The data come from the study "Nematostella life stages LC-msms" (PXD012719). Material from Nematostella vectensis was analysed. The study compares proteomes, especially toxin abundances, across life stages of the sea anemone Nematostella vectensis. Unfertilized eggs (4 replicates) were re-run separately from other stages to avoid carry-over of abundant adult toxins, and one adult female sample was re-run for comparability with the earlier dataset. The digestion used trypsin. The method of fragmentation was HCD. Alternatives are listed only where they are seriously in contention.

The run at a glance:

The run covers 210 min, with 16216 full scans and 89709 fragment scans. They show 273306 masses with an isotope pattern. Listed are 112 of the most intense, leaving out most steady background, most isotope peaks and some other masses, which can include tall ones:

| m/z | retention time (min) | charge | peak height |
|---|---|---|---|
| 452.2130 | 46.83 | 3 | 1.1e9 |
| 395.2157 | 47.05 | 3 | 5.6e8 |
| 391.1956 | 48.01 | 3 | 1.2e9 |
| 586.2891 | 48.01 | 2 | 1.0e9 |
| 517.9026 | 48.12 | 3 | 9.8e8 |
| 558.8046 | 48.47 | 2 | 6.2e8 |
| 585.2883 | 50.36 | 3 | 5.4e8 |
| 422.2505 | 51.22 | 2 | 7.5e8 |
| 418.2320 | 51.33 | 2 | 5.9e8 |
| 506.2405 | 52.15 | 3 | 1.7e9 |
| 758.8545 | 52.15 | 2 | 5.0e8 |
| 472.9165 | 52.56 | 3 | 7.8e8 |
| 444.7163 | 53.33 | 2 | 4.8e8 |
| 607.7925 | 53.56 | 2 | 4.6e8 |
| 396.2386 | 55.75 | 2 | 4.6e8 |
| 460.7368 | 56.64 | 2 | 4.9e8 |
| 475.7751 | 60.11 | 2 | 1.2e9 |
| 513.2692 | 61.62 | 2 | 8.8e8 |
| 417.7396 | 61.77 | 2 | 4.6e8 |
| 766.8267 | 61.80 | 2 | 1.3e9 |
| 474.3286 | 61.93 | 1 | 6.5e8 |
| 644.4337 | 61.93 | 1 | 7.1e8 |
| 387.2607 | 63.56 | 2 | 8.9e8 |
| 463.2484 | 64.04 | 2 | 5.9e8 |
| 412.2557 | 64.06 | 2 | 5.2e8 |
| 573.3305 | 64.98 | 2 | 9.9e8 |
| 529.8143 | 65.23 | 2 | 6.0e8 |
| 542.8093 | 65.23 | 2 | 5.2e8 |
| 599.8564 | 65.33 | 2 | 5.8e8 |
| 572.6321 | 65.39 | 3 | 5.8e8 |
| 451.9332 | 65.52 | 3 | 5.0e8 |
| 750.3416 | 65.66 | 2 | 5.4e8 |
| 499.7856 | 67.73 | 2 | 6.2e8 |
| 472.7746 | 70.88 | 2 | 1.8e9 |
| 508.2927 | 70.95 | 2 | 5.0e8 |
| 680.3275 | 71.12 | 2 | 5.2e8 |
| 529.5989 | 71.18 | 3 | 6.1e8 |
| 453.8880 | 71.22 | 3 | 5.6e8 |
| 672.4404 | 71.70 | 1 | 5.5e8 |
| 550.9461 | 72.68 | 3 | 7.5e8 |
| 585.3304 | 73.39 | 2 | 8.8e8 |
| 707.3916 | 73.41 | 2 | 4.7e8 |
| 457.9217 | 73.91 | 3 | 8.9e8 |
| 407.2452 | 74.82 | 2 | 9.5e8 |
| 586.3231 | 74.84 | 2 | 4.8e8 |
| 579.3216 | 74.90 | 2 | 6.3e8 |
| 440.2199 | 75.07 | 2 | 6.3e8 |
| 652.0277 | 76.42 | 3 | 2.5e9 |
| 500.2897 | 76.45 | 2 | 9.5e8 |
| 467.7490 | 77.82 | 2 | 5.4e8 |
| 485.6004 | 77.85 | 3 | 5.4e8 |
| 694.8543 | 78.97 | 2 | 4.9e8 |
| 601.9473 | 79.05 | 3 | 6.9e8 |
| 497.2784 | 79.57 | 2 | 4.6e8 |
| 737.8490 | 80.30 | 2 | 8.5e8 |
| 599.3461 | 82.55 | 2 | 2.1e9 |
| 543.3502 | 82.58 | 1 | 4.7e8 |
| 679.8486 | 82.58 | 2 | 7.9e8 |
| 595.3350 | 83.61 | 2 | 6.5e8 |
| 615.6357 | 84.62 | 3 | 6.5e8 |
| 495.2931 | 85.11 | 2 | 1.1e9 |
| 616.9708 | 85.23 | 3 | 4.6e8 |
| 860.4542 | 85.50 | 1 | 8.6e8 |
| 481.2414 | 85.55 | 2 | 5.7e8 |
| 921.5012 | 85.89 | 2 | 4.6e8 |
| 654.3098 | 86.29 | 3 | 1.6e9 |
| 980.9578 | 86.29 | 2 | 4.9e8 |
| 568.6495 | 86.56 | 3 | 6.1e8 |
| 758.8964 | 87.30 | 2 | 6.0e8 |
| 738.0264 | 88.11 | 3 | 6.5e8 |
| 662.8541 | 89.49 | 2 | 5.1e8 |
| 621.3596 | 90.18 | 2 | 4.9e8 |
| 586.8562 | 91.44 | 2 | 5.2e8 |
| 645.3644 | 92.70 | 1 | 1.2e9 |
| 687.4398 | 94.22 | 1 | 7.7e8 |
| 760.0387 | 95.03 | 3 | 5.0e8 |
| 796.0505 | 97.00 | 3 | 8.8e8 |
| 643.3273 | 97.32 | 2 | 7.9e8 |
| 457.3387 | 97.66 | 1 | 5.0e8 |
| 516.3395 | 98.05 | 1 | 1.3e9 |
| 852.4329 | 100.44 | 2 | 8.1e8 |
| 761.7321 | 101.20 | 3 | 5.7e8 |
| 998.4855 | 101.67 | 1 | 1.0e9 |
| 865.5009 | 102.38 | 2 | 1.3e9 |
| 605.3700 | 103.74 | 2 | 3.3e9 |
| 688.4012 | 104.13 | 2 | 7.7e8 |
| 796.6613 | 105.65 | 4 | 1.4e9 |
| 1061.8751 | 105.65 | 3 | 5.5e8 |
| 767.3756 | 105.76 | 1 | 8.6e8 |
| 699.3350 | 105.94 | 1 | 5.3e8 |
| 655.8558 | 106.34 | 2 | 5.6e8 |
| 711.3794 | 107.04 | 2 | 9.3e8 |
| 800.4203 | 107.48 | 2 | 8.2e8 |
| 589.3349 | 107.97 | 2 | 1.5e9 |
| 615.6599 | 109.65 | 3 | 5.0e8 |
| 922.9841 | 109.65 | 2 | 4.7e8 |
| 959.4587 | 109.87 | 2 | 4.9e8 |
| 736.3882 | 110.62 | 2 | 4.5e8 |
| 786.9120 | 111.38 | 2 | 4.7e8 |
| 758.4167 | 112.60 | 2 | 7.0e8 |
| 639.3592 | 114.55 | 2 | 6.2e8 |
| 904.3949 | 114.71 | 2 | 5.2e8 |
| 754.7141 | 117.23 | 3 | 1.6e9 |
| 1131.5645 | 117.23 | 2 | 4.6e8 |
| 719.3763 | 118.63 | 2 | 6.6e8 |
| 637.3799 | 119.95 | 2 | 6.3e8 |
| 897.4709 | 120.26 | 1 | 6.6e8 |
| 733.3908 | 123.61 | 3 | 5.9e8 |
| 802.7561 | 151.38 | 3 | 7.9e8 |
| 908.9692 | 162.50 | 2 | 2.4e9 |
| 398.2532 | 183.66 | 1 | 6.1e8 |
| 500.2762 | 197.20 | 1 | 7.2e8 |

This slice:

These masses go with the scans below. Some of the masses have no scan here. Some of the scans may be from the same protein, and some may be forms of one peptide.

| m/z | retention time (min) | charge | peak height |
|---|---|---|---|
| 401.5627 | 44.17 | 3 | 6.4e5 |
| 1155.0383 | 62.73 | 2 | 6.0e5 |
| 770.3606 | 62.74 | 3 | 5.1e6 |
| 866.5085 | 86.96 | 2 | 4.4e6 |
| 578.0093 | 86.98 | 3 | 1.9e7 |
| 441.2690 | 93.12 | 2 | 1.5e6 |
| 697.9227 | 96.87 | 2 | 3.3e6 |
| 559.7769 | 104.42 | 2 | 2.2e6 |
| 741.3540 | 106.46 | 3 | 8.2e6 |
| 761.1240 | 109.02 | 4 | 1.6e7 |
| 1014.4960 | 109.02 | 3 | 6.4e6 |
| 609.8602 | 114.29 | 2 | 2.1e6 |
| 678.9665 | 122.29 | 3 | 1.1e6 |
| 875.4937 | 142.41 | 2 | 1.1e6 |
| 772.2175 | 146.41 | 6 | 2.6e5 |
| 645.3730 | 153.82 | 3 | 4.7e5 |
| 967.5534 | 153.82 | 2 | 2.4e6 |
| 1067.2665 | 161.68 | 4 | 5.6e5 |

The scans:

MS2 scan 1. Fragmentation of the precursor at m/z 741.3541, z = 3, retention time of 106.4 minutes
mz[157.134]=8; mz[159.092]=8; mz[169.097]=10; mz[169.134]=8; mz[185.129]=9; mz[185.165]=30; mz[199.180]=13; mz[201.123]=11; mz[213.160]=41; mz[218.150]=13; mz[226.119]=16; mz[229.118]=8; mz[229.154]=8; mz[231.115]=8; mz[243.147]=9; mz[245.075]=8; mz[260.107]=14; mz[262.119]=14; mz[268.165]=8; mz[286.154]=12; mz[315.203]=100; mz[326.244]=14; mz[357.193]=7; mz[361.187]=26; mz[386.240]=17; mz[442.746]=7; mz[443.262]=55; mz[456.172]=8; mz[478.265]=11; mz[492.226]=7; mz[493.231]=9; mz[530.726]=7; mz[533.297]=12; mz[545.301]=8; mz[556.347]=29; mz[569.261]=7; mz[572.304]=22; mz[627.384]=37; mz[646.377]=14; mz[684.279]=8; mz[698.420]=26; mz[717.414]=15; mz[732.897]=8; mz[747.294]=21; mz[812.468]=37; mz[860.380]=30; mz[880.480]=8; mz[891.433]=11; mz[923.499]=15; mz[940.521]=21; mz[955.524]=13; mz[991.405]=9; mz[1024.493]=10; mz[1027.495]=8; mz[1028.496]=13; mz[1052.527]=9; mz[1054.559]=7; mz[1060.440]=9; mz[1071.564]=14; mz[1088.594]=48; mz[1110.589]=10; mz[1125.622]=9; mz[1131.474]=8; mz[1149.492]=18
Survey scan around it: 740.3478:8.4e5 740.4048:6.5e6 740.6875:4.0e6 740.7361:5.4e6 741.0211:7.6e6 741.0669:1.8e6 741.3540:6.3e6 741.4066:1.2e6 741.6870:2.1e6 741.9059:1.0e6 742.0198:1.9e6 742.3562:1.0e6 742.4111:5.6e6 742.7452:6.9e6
Assigned peaks:
218.150	y2
315.203	y3
386.240	y4
443.262	y5
556.347	y6
627.384	y7
698.420	y8
812.468	y9
940.521	y10
1071.564	y11
243.147	b2
747.294	b6
860.380	b7
1149.492	b10
201.123	y2-NH3
923.499	y10-NH3
226.119	b2-NH3
1060.440	b9-H2O
530.726	b9-H2O(2+)
1131.474	b10-H2O
157.134	internal AI-CO
169.097	internal AP
185.129	internal AI
229.118	internal DL
245.075	internal ED
260.107	internal MQ
ID: NKMEEDLMSAMQNAAIGAPAK with an M+2 precursor
Estimated probability: 99%

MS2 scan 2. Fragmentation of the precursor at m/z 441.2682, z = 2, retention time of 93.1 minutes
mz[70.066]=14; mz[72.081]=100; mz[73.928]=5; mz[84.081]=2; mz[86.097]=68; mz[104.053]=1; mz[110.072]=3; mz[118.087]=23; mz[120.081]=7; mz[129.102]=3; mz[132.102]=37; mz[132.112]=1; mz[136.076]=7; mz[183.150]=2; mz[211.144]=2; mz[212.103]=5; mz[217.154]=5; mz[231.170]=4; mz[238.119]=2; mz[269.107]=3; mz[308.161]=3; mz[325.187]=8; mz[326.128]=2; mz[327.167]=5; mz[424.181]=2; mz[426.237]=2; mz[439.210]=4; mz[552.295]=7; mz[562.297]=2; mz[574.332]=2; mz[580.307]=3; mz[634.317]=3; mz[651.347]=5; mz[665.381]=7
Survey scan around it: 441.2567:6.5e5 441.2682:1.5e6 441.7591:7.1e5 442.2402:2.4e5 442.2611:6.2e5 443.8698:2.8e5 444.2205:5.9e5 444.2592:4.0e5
Assigned peaks:
118.087	y1
217.154	y2
269.107	b2
326.128	b3
439.210	b4
552.295	b5
665.381	b6
72.081	immonium V
86.097	immonium L/I
104.053	immonium M
110.072	immonium H
ID: MHGIILVV
Estimated probability: 99%

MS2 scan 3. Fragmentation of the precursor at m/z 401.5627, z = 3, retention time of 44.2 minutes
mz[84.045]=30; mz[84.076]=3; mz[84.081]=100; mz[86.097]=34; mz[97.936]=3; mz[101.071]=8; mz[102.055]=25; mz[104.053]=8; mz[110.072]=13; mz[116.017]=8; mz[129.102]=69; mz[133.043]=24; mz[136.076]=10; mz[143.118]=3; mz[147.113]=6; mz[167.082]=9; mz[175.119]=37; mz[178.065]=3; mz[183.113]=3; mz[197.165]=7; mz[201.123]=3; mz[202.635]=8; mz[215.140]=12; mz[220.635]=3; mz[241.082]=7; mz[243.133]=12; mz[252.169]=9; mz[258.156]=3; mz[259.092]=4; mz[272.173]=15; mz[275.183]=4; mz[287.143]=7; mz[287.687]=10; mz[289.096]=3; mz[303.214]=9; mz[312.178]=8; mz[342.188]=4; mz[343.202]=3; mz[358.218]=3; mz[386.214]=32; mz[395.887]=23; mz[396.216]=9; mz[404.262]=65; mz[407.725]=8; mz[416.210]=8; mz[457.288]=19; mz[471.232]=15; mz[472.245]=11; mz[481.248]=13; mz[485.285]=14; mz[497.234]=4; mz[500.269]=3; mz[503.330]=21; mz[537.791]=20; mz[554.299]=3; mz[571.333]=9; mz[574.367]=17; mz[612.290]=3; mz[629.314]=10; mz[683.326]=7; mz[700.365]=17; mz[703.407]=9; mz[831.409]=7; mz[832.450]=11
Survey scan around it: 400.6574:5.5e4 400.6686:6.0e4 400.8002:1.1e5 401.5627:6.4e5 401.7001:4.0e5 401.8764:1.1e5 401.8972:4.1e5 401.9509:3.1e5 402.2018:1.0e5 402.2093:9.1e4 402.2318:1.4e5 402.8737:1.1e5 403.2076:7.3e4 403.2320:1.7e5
Assigned peaks:
175.119	y1
303.214	y2
404.262	y3
202.635	y3(2+)
503.330	y4
252.169	y4(2+)
574.367	y5
287.687	y5(2+)
703.407	y6
832.450	y7
481.248	y8(2+)
537.791	y9(2+)
500.269	b4
629.314	b5
343.202	y6-H2O(2+)
407.725	y7-H2O(2+)
472.245	y8-H2O(2+)
612.290	b5-NH3
683.326	b6-NH3
395.887	parent-NH3(3+)
84.045	immonium E-H2O
84.081	immonium K-NH3
86.097	immonium L/I
102.055	immonium E
ID: KLEEEAVTKR
Estimated probability: 99%

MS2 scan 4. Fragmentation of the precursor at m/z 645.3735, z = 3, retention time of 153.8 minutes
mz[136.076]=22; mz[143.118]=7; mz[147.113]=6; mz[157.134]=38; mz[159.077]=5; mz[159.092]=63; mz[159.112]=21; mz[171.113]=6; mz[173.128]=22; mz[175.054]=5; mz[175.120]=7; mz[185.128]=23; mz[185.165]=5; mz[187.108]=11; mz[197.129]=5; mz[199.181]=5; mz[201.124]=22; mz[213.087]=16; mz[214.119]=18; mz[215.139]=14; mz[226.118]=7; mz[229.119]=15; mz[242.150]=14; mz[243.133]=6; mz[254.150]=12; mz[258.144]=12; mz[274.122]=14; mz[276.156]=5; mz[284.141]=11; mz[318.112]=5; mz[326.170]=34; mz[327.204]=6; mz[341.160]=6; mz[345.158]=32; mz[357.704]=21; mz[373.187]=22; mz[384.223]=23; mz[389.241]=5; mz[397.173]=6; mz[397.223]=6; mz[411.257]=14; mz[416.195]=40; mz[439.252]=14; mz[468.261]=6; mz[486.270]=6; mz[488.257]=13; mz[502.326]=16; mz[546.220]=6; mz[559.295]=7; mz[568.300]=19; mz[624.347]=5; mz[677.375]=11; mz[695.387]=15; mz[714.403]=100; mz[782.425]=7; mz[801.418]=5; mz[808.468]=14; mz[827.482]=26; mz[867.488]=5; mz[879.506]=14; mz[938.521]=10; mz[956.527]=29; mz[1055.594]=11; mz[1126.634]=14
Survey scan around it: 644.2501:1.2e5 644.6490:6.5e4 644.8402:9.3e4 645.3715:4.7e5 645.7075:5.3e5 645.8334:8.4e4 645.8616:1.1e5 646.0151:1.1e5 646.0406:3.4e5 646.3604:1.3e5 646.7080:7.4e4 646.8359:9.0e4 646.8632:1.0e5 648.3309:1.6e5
Assigned peaks:
147.113	y1
276.156	y2
389.241	y3
502.326	y4
714.403	y6
357.704	y6(2+)
827.482	y7
956.527	y8
1055.594	y9
1126.634	y10
185.128	b2
242.150	b3
695.387	b7
808.468	b8
879.506	b9
258.144	y2-H2O
938.521	y8-H2O
677.375	b7-H2O
157.134	a2
143.118	internal LG-CO
171.113	internal LG
201.124	internal VE-CO
213.087	internal PD
215.139	internal EI-CO
229.119	internal VE
243.133	internal EI
284.141	internal PW
326.170	internal IPD
341.160	internal GPW
397.223	internal PWL
439.252	internal VEIP
468.261	internal PWLA
568.300	internal PDLIE
159.092	immonium W
ID: ALGLGPWLAVEIPDLIEK
Estimated probability: 99%

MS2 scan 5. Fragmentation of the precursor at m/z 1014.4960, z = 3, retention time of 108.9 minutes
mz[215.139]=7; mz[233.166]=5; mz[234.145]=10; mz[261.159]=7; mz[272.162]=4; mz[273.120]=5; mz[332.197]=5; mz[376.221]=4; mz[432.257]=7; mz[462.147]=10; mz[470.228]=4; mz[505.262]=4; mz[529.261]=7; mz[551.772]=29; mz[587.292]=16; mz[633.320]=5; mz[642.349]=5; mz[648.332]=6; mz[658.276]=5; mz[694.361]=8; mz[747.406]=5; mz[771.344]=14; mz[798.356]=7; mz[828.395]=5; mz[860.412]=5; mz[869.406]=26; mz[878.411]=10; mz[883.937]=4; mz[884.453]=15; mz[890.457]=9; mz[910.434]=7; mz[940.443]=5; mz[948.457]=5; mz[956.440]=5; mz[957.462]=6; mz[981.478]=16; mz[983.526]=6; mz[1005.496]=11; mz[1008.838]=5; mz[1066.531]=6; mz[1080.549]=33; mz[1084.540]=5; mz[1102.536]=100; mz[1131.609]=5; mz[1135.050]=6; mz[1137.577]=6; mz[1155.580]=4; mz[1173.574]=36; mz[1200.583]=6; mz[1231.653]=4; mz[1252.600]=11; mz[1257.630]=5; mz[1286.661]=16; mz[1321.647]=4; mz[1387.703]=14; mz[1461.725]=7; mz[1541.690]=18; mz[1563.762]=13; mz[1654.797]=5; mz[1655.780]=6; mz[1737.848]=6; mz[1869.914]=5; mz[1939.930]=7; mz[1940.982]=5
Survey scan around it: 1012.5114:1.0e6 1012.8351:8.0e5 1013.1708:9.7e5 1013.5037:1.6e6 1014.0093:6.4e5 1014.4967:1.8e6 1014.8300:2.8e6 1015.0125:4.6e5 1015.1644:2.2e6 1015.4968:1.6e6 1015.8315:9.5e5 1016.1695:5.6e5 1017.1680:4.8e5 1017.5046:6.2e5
Assigned peaks:
234.145	y2
376.221	y4
505.262	y5
633.320	y6
890.457	y8
1005.496	y9
1102.536	y10
551.772	y10(2+)
1173.574	y11
587.292	y11(2+)
1286.661	y12
1387.703	y13
694.361	y13(2+)
1066.531	y21(2+)
1135.050	y22(2+)
1200.583	y23(2+)
1321.647	y25(2+)
272.162	b3
529.261	b5
642.349	b6
910.434	b8
981.478	b9
1080.549	b10
1137.577	b11
1252.600	b12
1541.690	b15
771.344	b15(2+)
1654.797	b16
878.411	b17(2+)
1939.930	b19
1084.540	y10-H2O
1155.580	y11-H2O
869.406	b17-H2O(2+)
1008.838	parent-NH3(3+)
215.139	internal IT
470.228	internal PDEK
ID: SLAQEIMHAVGDSSDITLAPDEKQEAASK
Estimated probability: 99%

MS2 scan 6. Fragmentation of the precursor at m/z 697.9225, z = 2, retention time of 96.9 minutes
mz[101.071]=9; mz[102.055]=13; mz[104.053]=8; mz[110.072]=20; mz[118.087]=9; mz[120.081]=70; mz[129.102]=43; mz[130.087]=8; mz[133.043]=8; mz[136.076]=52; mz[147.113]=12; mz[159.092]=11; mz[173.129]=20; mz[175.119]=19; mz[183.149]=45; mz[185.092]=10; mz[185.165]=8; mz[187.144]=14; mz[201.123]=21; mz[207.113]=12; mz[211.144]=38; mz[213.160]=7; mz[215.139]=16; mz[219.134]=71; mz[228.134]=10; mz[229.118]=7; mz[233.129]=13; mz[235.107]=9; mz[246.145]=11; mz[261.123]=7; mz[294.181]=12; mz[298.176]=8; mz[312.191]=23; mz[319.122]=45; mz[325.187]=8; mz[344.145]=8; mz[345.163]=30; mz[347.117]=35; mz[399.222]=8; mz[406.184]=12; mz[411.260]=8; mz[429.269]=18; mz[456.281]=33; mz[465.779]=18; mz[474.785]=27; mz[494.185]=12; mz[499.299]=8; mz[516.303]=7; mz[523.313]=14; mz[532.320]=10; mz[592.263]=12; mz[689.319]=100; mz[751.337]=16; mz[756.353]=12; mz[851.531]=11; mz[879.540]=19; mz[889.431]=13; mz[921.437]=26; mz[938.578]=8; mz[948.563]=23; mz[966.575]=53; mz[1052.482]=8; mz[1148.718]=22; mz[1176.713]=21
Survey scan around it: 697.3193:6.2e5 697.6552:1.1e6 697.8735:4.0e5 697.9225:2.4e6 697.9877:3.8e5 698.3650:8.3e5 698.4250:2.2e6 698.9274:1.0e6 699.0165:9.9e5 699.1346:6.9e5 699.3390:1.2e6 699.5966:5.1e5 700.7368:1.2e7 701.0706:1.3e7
Assigned peaks:
118.087	y1
219.134	y2
429.269	y4
516.303	y5
499.299	b4
879.540	b8
966.575	b9
532.320	b10(2+)
1176.713	b11
201.123	y2-H2O
411.260	y4-H2O
325.187	b3-H2O
948.563	b9-H2O
474.785	b9-H2O(2+)
523.313	b10-H2O(2+)
101.071	a1
938.578	a9
1148.718	a11
294.181	internal PIT-H2O
298.176	internal ISP
312.191	internal PIT
399.222	internal SPIT
ID: QTLRPIGISPITV
Estimated probability: 99%

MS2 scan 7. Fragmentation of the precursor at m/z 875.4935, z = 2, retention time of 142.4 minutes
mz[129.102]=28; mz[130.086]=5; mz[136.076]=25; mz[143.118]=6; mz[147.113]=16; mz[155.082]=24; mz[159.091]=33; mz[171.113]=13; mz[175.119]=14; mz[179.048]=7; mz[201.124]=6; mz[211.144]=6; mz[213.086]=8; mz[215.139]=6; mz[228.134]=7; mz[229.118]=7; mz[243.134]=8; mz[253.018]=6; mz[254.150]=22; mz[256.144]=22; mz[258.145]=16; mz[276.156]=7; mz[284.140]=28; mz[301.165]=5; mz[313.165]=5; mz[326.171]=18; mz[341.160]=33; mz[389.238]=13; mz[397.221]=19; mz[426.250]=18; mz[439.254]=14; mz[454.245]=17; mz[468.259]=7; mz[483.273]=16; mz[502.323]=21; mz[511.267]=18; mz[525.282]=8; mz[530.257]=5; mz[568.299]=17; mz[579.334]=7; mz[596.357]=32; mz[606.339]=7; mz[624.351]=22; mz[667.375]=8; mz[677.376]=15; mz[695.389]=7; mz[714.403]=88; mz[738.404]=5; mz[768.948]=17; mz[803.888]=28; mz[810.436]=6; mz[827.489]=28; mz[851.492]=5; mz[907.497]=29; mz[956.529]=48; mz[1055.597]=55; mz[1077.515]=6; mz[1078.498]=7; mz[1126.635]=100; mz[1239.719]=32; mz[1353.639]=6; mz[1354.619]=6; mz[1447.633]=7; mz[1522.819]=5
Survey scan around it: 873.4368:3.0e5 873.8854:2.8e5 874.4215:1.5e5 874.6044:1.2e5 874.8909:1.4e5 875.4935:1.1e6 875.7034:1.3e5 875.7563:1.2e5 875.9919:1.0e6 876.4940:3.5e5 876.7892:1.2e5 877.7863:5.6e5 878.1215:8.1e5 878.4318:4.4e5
Relative to scan 4, this peptide measures about 184.13 Da lighter. The peaks in common include that scan's y2, y3, y4, y6, y7, y8, y9 and y10. Shifted by that mass: scan 4's b7 to 511.267 (b5 here), b8 to 624.351 (b6 here), b9 to 695.389 (b7 here).
Assigned peaks:
147.113	y1
276.156	y2
389.238	y3
502.323	y4
714.403	y6
827.489	y7
956.529	y8
1055.597	y9
1126.635	y10
1239.719	y11
171.113	b2
228.134	b3
511.267	b5
624.351	b6
695.389	b7
129.102	y1-H2O
130.086	y1-NH3
258.145	y2-H2O
606.339	b6-H2O
677.376	b7-H2O
143.118	a2
483.273	a5
596.357	a6
155.082	internal GP
201.124	internal VE-CO
211.144	internal IP
213.086	internal PD
215.139	internal EI-CO
229.118	internal VE
243.134	internal EI
256.144	internal PW-CO
284.140	internal PW
326.171	internal IPD
341.160	internal GPW
397.221	internal PWL
439.254	internal VEIP
454.245	internal LGPW
468.259	internal PWLA
568.299	internal PDLIE
159.091	immonium W
ID: GLGPWLAVEIPDLIEK
Estimated probability: 99%

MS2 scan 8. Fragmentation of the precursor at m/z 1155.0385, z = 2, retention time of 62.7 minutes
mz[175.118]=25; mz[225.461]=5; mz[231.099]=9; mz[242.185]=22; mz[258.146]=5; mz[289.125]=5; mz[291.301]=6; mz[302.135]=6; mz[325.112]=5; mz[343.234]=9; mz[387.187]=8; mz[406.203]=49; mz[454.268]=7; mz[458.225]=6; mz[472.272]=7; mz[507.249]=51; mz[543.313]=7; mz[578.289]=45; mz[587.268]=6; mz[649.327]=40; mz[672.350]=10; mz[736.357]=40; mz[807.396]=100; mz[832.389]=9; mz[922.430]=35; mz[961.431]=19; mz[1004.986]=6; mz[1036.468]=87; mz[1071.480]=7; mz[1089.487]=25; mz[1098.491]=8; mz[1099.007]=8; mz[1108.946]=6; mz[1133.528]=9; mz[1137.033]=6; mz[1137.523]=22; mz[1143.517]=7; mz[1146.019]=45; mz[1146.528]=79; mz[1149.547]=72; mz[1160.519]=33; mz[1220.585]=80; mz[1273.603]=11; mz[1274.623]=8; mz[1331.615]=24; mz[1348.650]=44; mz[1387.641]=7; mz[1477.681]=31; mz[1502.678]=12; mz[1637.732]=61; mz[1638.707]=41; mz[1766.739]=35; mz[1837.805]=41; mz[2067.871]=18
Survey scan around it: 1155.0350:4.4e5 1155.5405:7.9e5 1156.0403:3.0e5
Assigned peaks:
175.118	y1
406.203	y4
507.249	y5
578.289	y6
649.327	y7
736.357	y8
807.396	y9
922.430	y10
1036.468	y11
1149.547	y12
1220.585	y13
1348.650	y14
1477.681	y15
1637.732	y16
1766.739	y17
1837.805	y18
2067.871	y20
1098.491	y21(2+)
242.185	b2
343.234	b3
472.272	b4
543.313	b5
672.350	b6
832.389	b7
961.431	b8
1089.487	b9
1160.519	b10
1273.603	b11
1387.641	b12
1502.678	b13
1331.615	y14-NH3
454.268	b4-H2O
1071.480	b9-H2O
1143.517	b10-NH3
1146.019	parent-H2O(2+)
1146.528	parent-NH3(2+)
231.099	internal TE
302.135	internal TEA
ID: LKTEAEC[Carbamidomethyl]EQALNDASAATGSSR
Estimated probability: 99%

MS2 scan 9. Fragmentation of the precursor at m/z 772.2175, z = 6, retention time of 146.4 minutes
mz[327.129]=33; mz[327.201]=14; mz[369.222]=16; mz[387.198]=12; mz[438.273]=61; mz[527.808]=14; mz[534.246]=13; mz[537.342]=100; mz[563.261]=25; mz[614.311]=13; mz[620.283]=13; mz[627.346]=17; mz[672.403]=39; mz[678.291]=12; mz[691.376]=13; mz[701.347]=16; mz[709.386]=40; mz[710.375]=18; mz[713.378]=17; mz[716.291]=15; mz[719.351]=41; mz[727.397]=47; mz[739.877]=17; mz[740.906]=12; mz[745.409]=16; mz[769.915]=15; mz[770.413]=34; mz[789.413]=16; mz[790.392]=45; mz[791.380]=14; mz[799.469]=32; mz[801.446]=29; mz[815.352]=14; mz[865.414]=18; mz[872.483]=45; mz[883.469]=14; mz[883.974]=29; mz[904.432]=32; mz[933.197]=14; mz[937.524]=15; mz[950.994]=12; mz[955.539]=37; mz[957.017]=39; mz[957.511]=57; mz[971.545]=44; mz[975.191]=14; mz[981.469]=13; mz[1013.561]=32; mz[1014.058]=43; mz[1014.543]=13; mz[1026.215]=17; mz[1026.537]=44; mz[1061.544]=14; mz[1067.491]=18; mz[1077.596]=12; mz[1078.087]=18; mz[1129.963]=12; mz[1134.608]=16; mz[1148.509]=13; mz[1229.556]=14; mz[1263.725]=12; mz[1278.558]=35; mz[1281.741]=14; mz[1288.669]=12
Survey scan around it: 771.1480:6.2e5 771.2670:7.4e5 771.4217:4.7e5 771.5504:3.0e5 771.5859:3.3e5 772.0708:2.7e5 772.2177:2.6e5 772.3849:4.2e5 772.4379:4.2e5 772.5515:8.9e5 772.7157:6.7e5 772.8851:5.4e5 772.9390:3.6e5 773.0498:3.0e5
Assigned peaks:
957.511	y8
1288.669	y11
713.378	y12(2+)
769.915	y13(2+)
883.469	y15(2+)
957.017	y16(2+)
1013.561	y17(2+)
1077.596	y18(2+)
1134.608	y30(3+)
620.283	b5
719.351	b6
790.392	b7
904.432	b8
1067.491	b9
534.246	b9(2+)
701.347	b6-H2O
1229.556	b22-NH3(2+)
327.129	internal PDN
1014.058	y17(2+)+i
ID: SHTFFVANYC[Carbamidomethyl]PDNPGPNVNTELQIFNILHFALSMAERHVK
Estimated probability: 90%

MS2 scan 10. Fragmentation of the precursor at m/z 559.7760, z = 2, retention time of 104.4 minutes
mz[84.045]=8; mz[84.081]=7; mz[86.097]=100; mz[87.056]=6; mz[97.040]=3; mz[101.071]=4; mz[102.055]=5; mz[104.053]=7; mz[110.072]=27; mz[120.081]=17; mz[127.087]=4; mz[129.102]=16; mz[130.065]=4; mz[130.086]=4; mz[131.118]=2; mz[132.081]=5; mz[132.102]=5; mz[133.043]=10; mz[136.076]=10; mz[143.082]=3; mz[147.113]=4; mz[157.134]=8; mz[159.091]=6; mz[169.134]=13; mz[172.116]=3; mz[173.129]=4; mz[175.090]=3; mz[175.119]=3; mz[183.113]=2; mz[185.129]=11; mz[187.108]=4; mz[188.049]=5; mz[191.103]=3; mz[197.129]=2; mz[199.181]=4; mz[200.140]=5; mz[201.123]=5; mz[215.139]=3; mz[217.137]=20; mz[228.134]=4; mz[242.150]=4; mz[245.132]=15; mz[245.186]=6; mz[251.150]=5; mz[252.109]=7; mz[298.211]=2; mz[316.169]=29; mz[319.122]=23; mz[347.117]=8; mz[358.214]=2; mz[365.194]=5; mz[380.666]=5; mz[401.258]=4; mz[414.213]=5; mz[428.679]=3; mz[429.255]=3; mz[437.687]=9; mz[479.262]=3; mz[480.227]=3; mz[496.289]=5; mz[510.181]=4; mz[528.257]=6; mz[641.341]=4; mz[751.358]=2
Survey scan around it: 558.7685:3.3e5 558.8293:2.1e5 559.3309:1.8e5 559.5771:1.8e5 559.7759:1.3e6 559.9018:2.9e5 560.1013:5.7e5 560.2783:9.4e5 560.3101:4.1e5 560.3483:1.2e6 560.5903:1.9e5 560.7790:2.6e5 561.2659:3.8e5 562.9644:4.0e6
Assigned peaks:
132.102	y1
245.186	y2
496.289	y4
347.117	b2
510.181	b3
380.666	b5(2+)
437.687	b6(2+)
479.262	y4-NH3
428.679	b6-H2O(2+)
133.043	a1
319.122	a2
200.140	internal NL-CO
228.134	internal NL
251.150	internal IH
252.109	internal HN
365.194	internal IHN
414.213	internal YIH
528.257	internal YIHN
86.097	immonium L/I
87.056	immonium N
110.072	immonium H
136.076	immonium Y
159.091	immonium W
ID: C[Carbamidomethyl]WYIHNLL
Estimated probability: 70%

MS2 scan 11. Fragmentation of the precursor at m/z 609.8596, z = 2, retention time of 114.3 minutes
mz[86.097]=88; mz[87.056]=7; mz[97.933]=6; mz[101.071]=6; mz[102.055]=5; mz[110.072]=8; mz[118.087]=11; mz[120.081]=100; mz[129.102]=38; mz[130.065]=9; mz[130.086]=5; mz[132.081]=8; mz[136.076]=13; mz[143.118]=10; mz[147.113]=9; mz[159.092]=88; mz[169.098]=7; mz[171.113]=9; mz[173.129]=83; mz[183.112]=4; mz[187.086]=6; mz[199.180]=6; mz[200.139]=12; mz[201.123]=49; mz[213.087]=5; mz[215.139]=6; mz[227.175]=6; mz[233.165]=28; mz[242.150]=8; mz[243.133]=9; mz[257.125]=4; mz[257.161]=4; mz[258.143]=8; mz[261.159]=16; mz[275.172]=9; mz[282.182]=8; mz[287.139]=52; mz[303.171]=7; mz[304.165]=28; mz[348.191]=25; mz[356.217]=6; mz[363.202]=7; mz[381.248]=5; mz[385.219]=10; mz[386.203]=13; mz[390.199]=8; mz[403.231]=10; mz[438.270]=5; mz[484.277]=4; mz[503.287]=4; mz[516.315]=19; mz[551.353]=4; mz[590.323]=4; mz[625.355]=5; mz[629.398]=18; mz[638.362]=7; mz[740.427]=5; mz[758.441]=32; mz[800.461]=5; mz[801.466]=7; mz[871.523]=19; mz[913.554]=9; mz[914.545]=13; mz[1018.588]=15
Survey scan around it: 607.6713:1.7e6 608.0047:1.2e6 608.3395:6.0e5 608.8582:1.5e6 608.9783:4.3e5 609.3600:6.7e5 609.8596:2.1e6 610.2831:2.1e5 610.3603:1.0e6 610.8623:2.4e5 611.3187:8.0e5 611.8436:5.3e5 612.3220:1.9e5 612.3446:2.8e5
Assigned peaks:
147.113	y1
275.172	y2
403.231	y3
516.315	y4
629.398	y5
758.441	y6
871.523	y7
1018.588	y8
201.123	b2
348.191	b3
590.323	b5
129.102	y1-H2O
130.086	y1-NH3
257.161	y2-H2O
258.143	y2-NH3
385.219	y3-H2O
386.203	y3-NH3
740.427	y6-H2O
183.112	b2-H2O
173.129	a2
199.180	internal IL-CO
215.139	internal LE-CO
227.175	internal IL
233.165	internal LF-CO
242.150	internal LQ
243.133	internal LE
257.125	internal QQ
261.159	internal LF
356.217	internal LEI
484.277	internal EILQ
503.287	internal LFLE
86.097	immonium L/I
101.071	immonium Q
102.055	immonium E
120.081	immonium F
ID: SLFLEILQQK
Estimated probability: 99%

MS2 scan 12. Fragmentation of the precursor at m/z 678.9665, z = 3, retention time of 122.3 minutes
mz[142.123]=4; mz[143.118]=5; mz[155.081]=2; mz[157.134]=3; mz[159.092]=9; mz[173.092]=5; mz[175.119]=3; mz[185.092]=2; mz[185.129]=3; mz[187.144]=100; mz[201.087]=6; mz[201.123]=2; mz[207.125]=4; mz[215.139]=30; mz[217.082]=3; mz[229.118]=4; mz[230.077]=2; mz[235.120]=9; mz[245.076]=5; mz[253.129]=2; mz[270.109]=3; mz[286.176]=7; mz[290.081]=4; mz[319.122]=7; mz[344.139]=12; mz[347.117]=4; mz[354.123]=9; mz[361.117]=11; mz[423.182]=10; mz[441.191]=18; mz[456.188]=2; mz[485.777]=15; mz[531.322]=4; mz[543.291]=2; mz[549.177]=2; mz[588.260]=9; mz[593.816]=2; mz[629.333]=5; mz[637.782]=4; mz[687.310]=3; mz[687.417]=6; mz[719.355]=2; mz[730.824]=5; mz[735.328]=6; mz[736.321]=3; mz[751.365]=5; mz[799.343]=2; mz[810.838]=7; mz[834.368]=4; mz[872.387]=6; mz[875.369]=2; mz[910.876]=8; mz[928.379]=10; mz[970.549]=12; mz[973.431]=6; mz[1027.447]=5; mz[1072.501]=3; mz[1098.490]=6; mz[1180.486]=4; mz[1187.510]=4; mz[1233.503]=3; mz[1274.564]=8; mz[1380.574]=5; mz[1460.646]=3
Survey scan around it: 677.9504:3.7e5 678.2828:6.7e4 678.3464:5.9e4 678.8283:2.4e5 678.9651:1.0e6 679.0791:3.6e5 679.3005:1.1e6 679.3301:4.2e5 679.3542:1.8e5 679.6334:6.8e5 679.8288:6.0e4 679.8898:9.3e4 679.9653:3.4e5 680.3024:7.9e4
Assigned peaks:
344.139	y3
441.191	y4
588.260	y5
735.328	y6
872.387	y7
973.431	y8
1072.501	y9
1274.564	y11
637.782	y11(2+)
1460.646	y12
730.824	y12(2+)
810.838	y13(2+)
910.876	y15(2+)
215.139	b2
286.176	b3
423.182	y4-H2O
187.144	a2
157.134	internal LA-CO
173.092	internal AE-CO
185.129	internal LA
201.087	internal AE
201.123	internal VT
207.125	internal PH-CO
235.120	internal PH
290.081	internal EC[Carbamidomethyl]
319.122	internal C[Carbamidomethyl]W-CO
347.117	internal C[Carbamidomethyl]W
361.117	internal AEC[Carbamidomethyl]
549.177	internal C[Carbamidomethyl]WSD
159.092	immonium W
ID: TLAEC[Carbamidomethyl]WSDVTHFFPHGM
Estimated probability: 99%

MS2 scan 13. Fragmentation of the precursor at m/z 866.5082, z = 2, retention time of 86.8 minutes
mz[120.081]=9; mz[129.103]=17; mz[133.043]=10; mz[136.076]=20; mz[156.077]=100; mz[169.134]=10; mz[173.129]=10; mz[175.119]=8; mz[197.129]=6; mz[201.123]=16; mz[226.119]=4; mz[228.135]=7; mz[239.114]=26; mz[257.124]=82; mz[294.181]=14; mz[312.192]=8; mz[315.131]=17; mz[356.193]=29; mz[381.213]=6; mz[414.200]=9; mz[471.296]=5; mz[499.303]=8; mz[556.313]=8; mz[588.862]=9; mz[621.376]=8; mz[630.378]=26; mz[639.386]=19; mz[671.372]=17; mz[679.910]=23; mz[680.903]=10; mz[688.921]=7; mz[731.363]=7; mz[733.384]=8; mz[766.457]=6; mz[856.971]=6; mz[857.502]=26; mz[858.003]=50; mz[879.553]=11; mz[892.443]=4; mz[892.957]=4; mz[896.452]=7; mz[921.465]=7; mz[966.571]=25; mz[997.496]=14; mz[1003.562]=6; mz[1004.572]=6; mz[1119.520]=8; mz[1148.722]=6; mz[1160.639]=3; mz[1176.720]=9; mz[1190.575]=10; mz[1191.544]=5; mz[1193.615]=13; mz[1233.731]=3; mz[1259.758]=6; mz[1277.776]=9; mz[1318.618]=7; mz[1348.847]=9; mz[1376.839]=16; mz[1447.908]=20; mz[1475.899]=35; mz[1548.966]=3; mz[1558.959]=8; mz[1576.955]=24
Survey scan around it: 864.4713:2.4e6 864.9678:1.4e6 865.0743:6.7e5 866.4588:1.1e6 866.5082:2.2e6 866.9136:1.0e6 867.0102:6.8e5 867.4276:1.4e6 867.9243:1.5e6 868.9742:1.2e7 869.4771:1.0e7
Relative to scan 6, the neutral mass is about 337.17 Da heavier. Shared peaks include that scan's b4, b8, b9 and b11. Shifted by that mass: scan 6's y2 to 556.313 (y5 here).
Assigned peaks:
156.077	y1
257.124	y2
356.193	y3
556.313	y5
1233.731	y12
499.303	b4
766.457	b7
879.553	b8
966.571	b9
1176.720	b11
588.862	b11(2+)
1277.776	b12
639.386	b12(2+)
1376.839	b13
688.921	b13(2+)
1475.899	b14
1576.955	b15
239.114	y2-H2O
1259.758	b12-H2O
630.378	b12-H2O(2+)
679.910	b13-H2O(2+)
1558.959	b15-H2O
1148.722	a11
1348.847	a13
1447.908	a14
1548.966	a15
857.502	parent-H2O(2+)
858.003	parent-NH3(2+)
173.129	internal IS-CO
201.123	internal IS
294.181	internal PIT-H2O
312.192	internal PIT
ID: QTLRPIGISPITVVTH
Estimated probability: 99%

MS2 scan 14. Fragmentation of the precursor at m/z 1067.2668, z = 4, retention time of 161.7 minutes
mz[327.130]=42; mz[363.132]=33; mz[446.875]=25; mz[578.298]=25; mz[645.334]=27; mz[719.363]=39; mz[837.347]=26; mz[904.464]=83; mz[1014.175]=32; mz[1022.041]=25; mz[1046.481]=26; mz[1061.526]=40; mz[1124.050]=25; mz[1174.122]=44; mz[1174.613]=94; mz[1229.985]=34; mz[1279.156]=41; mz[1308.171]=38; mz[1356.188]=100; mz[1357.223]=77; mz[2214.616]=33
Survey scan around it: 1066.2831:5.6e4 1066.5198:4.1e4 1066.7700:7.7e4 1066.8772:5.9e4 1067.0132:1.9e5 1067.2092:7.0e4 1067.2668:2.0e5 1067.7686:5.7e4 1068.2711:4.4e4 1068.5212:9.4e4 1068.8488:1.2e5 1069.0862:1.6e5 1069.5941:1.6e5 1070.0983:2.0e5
Assigned peaks:
1061.526	y9
1174.613	y10
1279.156	y22(2+)
1356.188	y24(2+)
904.464	y24(3+)
719.363	b6
327.130	internal PDN
ID: SHTFFVANYC[Carbamidomethyl]PDNPGPNVNTELQIFNILHFALSMAER with an M+2 precursor
Estimated probability: 50%

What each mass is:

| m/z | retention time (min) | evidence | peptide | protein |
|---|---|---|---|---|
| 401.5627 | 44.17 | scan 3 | KLEEEAVTKR | G domain-containing protein (A7SVQ4) |
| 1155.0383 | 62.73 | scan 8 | LKTEAEC[Carbamidomethyl]EQALNDASAATGSSR | G domain-containing protein (A7SVQ4) |
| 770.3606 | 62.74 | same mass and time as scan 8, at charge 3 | LKTEAEC[Carbamidomethyl]EQALNDASAATGSSR | G domain-containing protein (A7SVQ4) |
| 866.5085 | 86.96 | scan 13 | QTLRPIGISPITVVTH | G domain-containing protein (A7SVQ4) |
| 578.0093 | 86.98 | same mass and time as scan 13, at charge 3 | QTLRPIGISPITVVTH | G domain-containing protein (A7SVQ4) |
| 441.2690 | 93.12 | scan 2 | MHGIILVV | G domain-containing protein (A7SVQ4) |
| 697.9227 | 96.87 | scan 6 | QTLRPIGISPITV | G domain-containing protein (A7SVQ4) |
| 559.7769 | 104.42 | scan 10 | C[Carbamidomethyl]WYIHNLL (uncertain) | v1g214407, if the peptide is right |
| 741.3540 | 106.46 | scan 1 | NKMEEDLMSAMQNAAIGAPAK with an M+2 precursor | G domain-containing protein (A7SVQ4) |
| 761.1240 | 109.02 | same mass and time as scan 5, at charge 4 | SLAQEIMHAVGDSSDITLAPDEKQEAASK | TIR domain-containing protein (A7SAI7) |
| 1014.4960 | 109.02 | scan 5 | SLAQEIMHAVGDSSDITLAPDEKQEAASK | TIR domain-containing protein (A7SAI7) |
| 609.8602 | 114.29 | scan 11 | SLFLEILQQK | G domain-containing protein (A7SVQ4) |
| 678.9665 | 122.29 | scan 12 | TLAEC[Carbamidomethyl]WSDVTHFFPHGM | G domain-containing protein (A7SVQ4) |
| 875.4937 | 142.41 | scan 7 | GLGPWLAVEIPDLIEK | v1g214407 |
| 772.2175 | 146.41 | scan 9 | SHTFFVANYC[Carbamidomethyl]PDNPGPNVNTELQIFNILHFALSMAERHVK | G domain-containing protein (A7SVQ4) |
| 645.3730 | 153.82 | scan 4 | ALGLGPWLAVEIPDLIEK | v1g214407 |
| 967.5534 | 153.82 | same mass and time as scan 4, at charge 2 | ALGLGPWLAVEIPDLIEK | v1g214407 |
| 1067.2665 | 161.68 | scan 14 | SHTFFVANYC[Carbamidomethyl]PDNPGPNVNTELQIFNILHFALSMAER with an M+2 precursor (uncertain) | G domain-containing protein (A7SVQ4), if the peptide is right |

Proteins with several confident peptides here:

- Scans 1, 2, 3, 6, 8, 9, 11, 12 and 13: 9 peptides of G domain-containing protein (NEMVEDRAFT_v1g218210, A7SVQ4). These scans cover residues 94-103, 244-251, 272-287, 291-352, 360-380, 388-397 and 422-438 of its 452 residues. Scan 14 may belong here too.
- Scans 4 and 7: 2 peptides of Ubiquitin-fold modifier-conjugating enzyme 1 (v1g214407, A7SM54). These scans cover residues 139-156 of its 169 residues. Scan 10 may belong here too.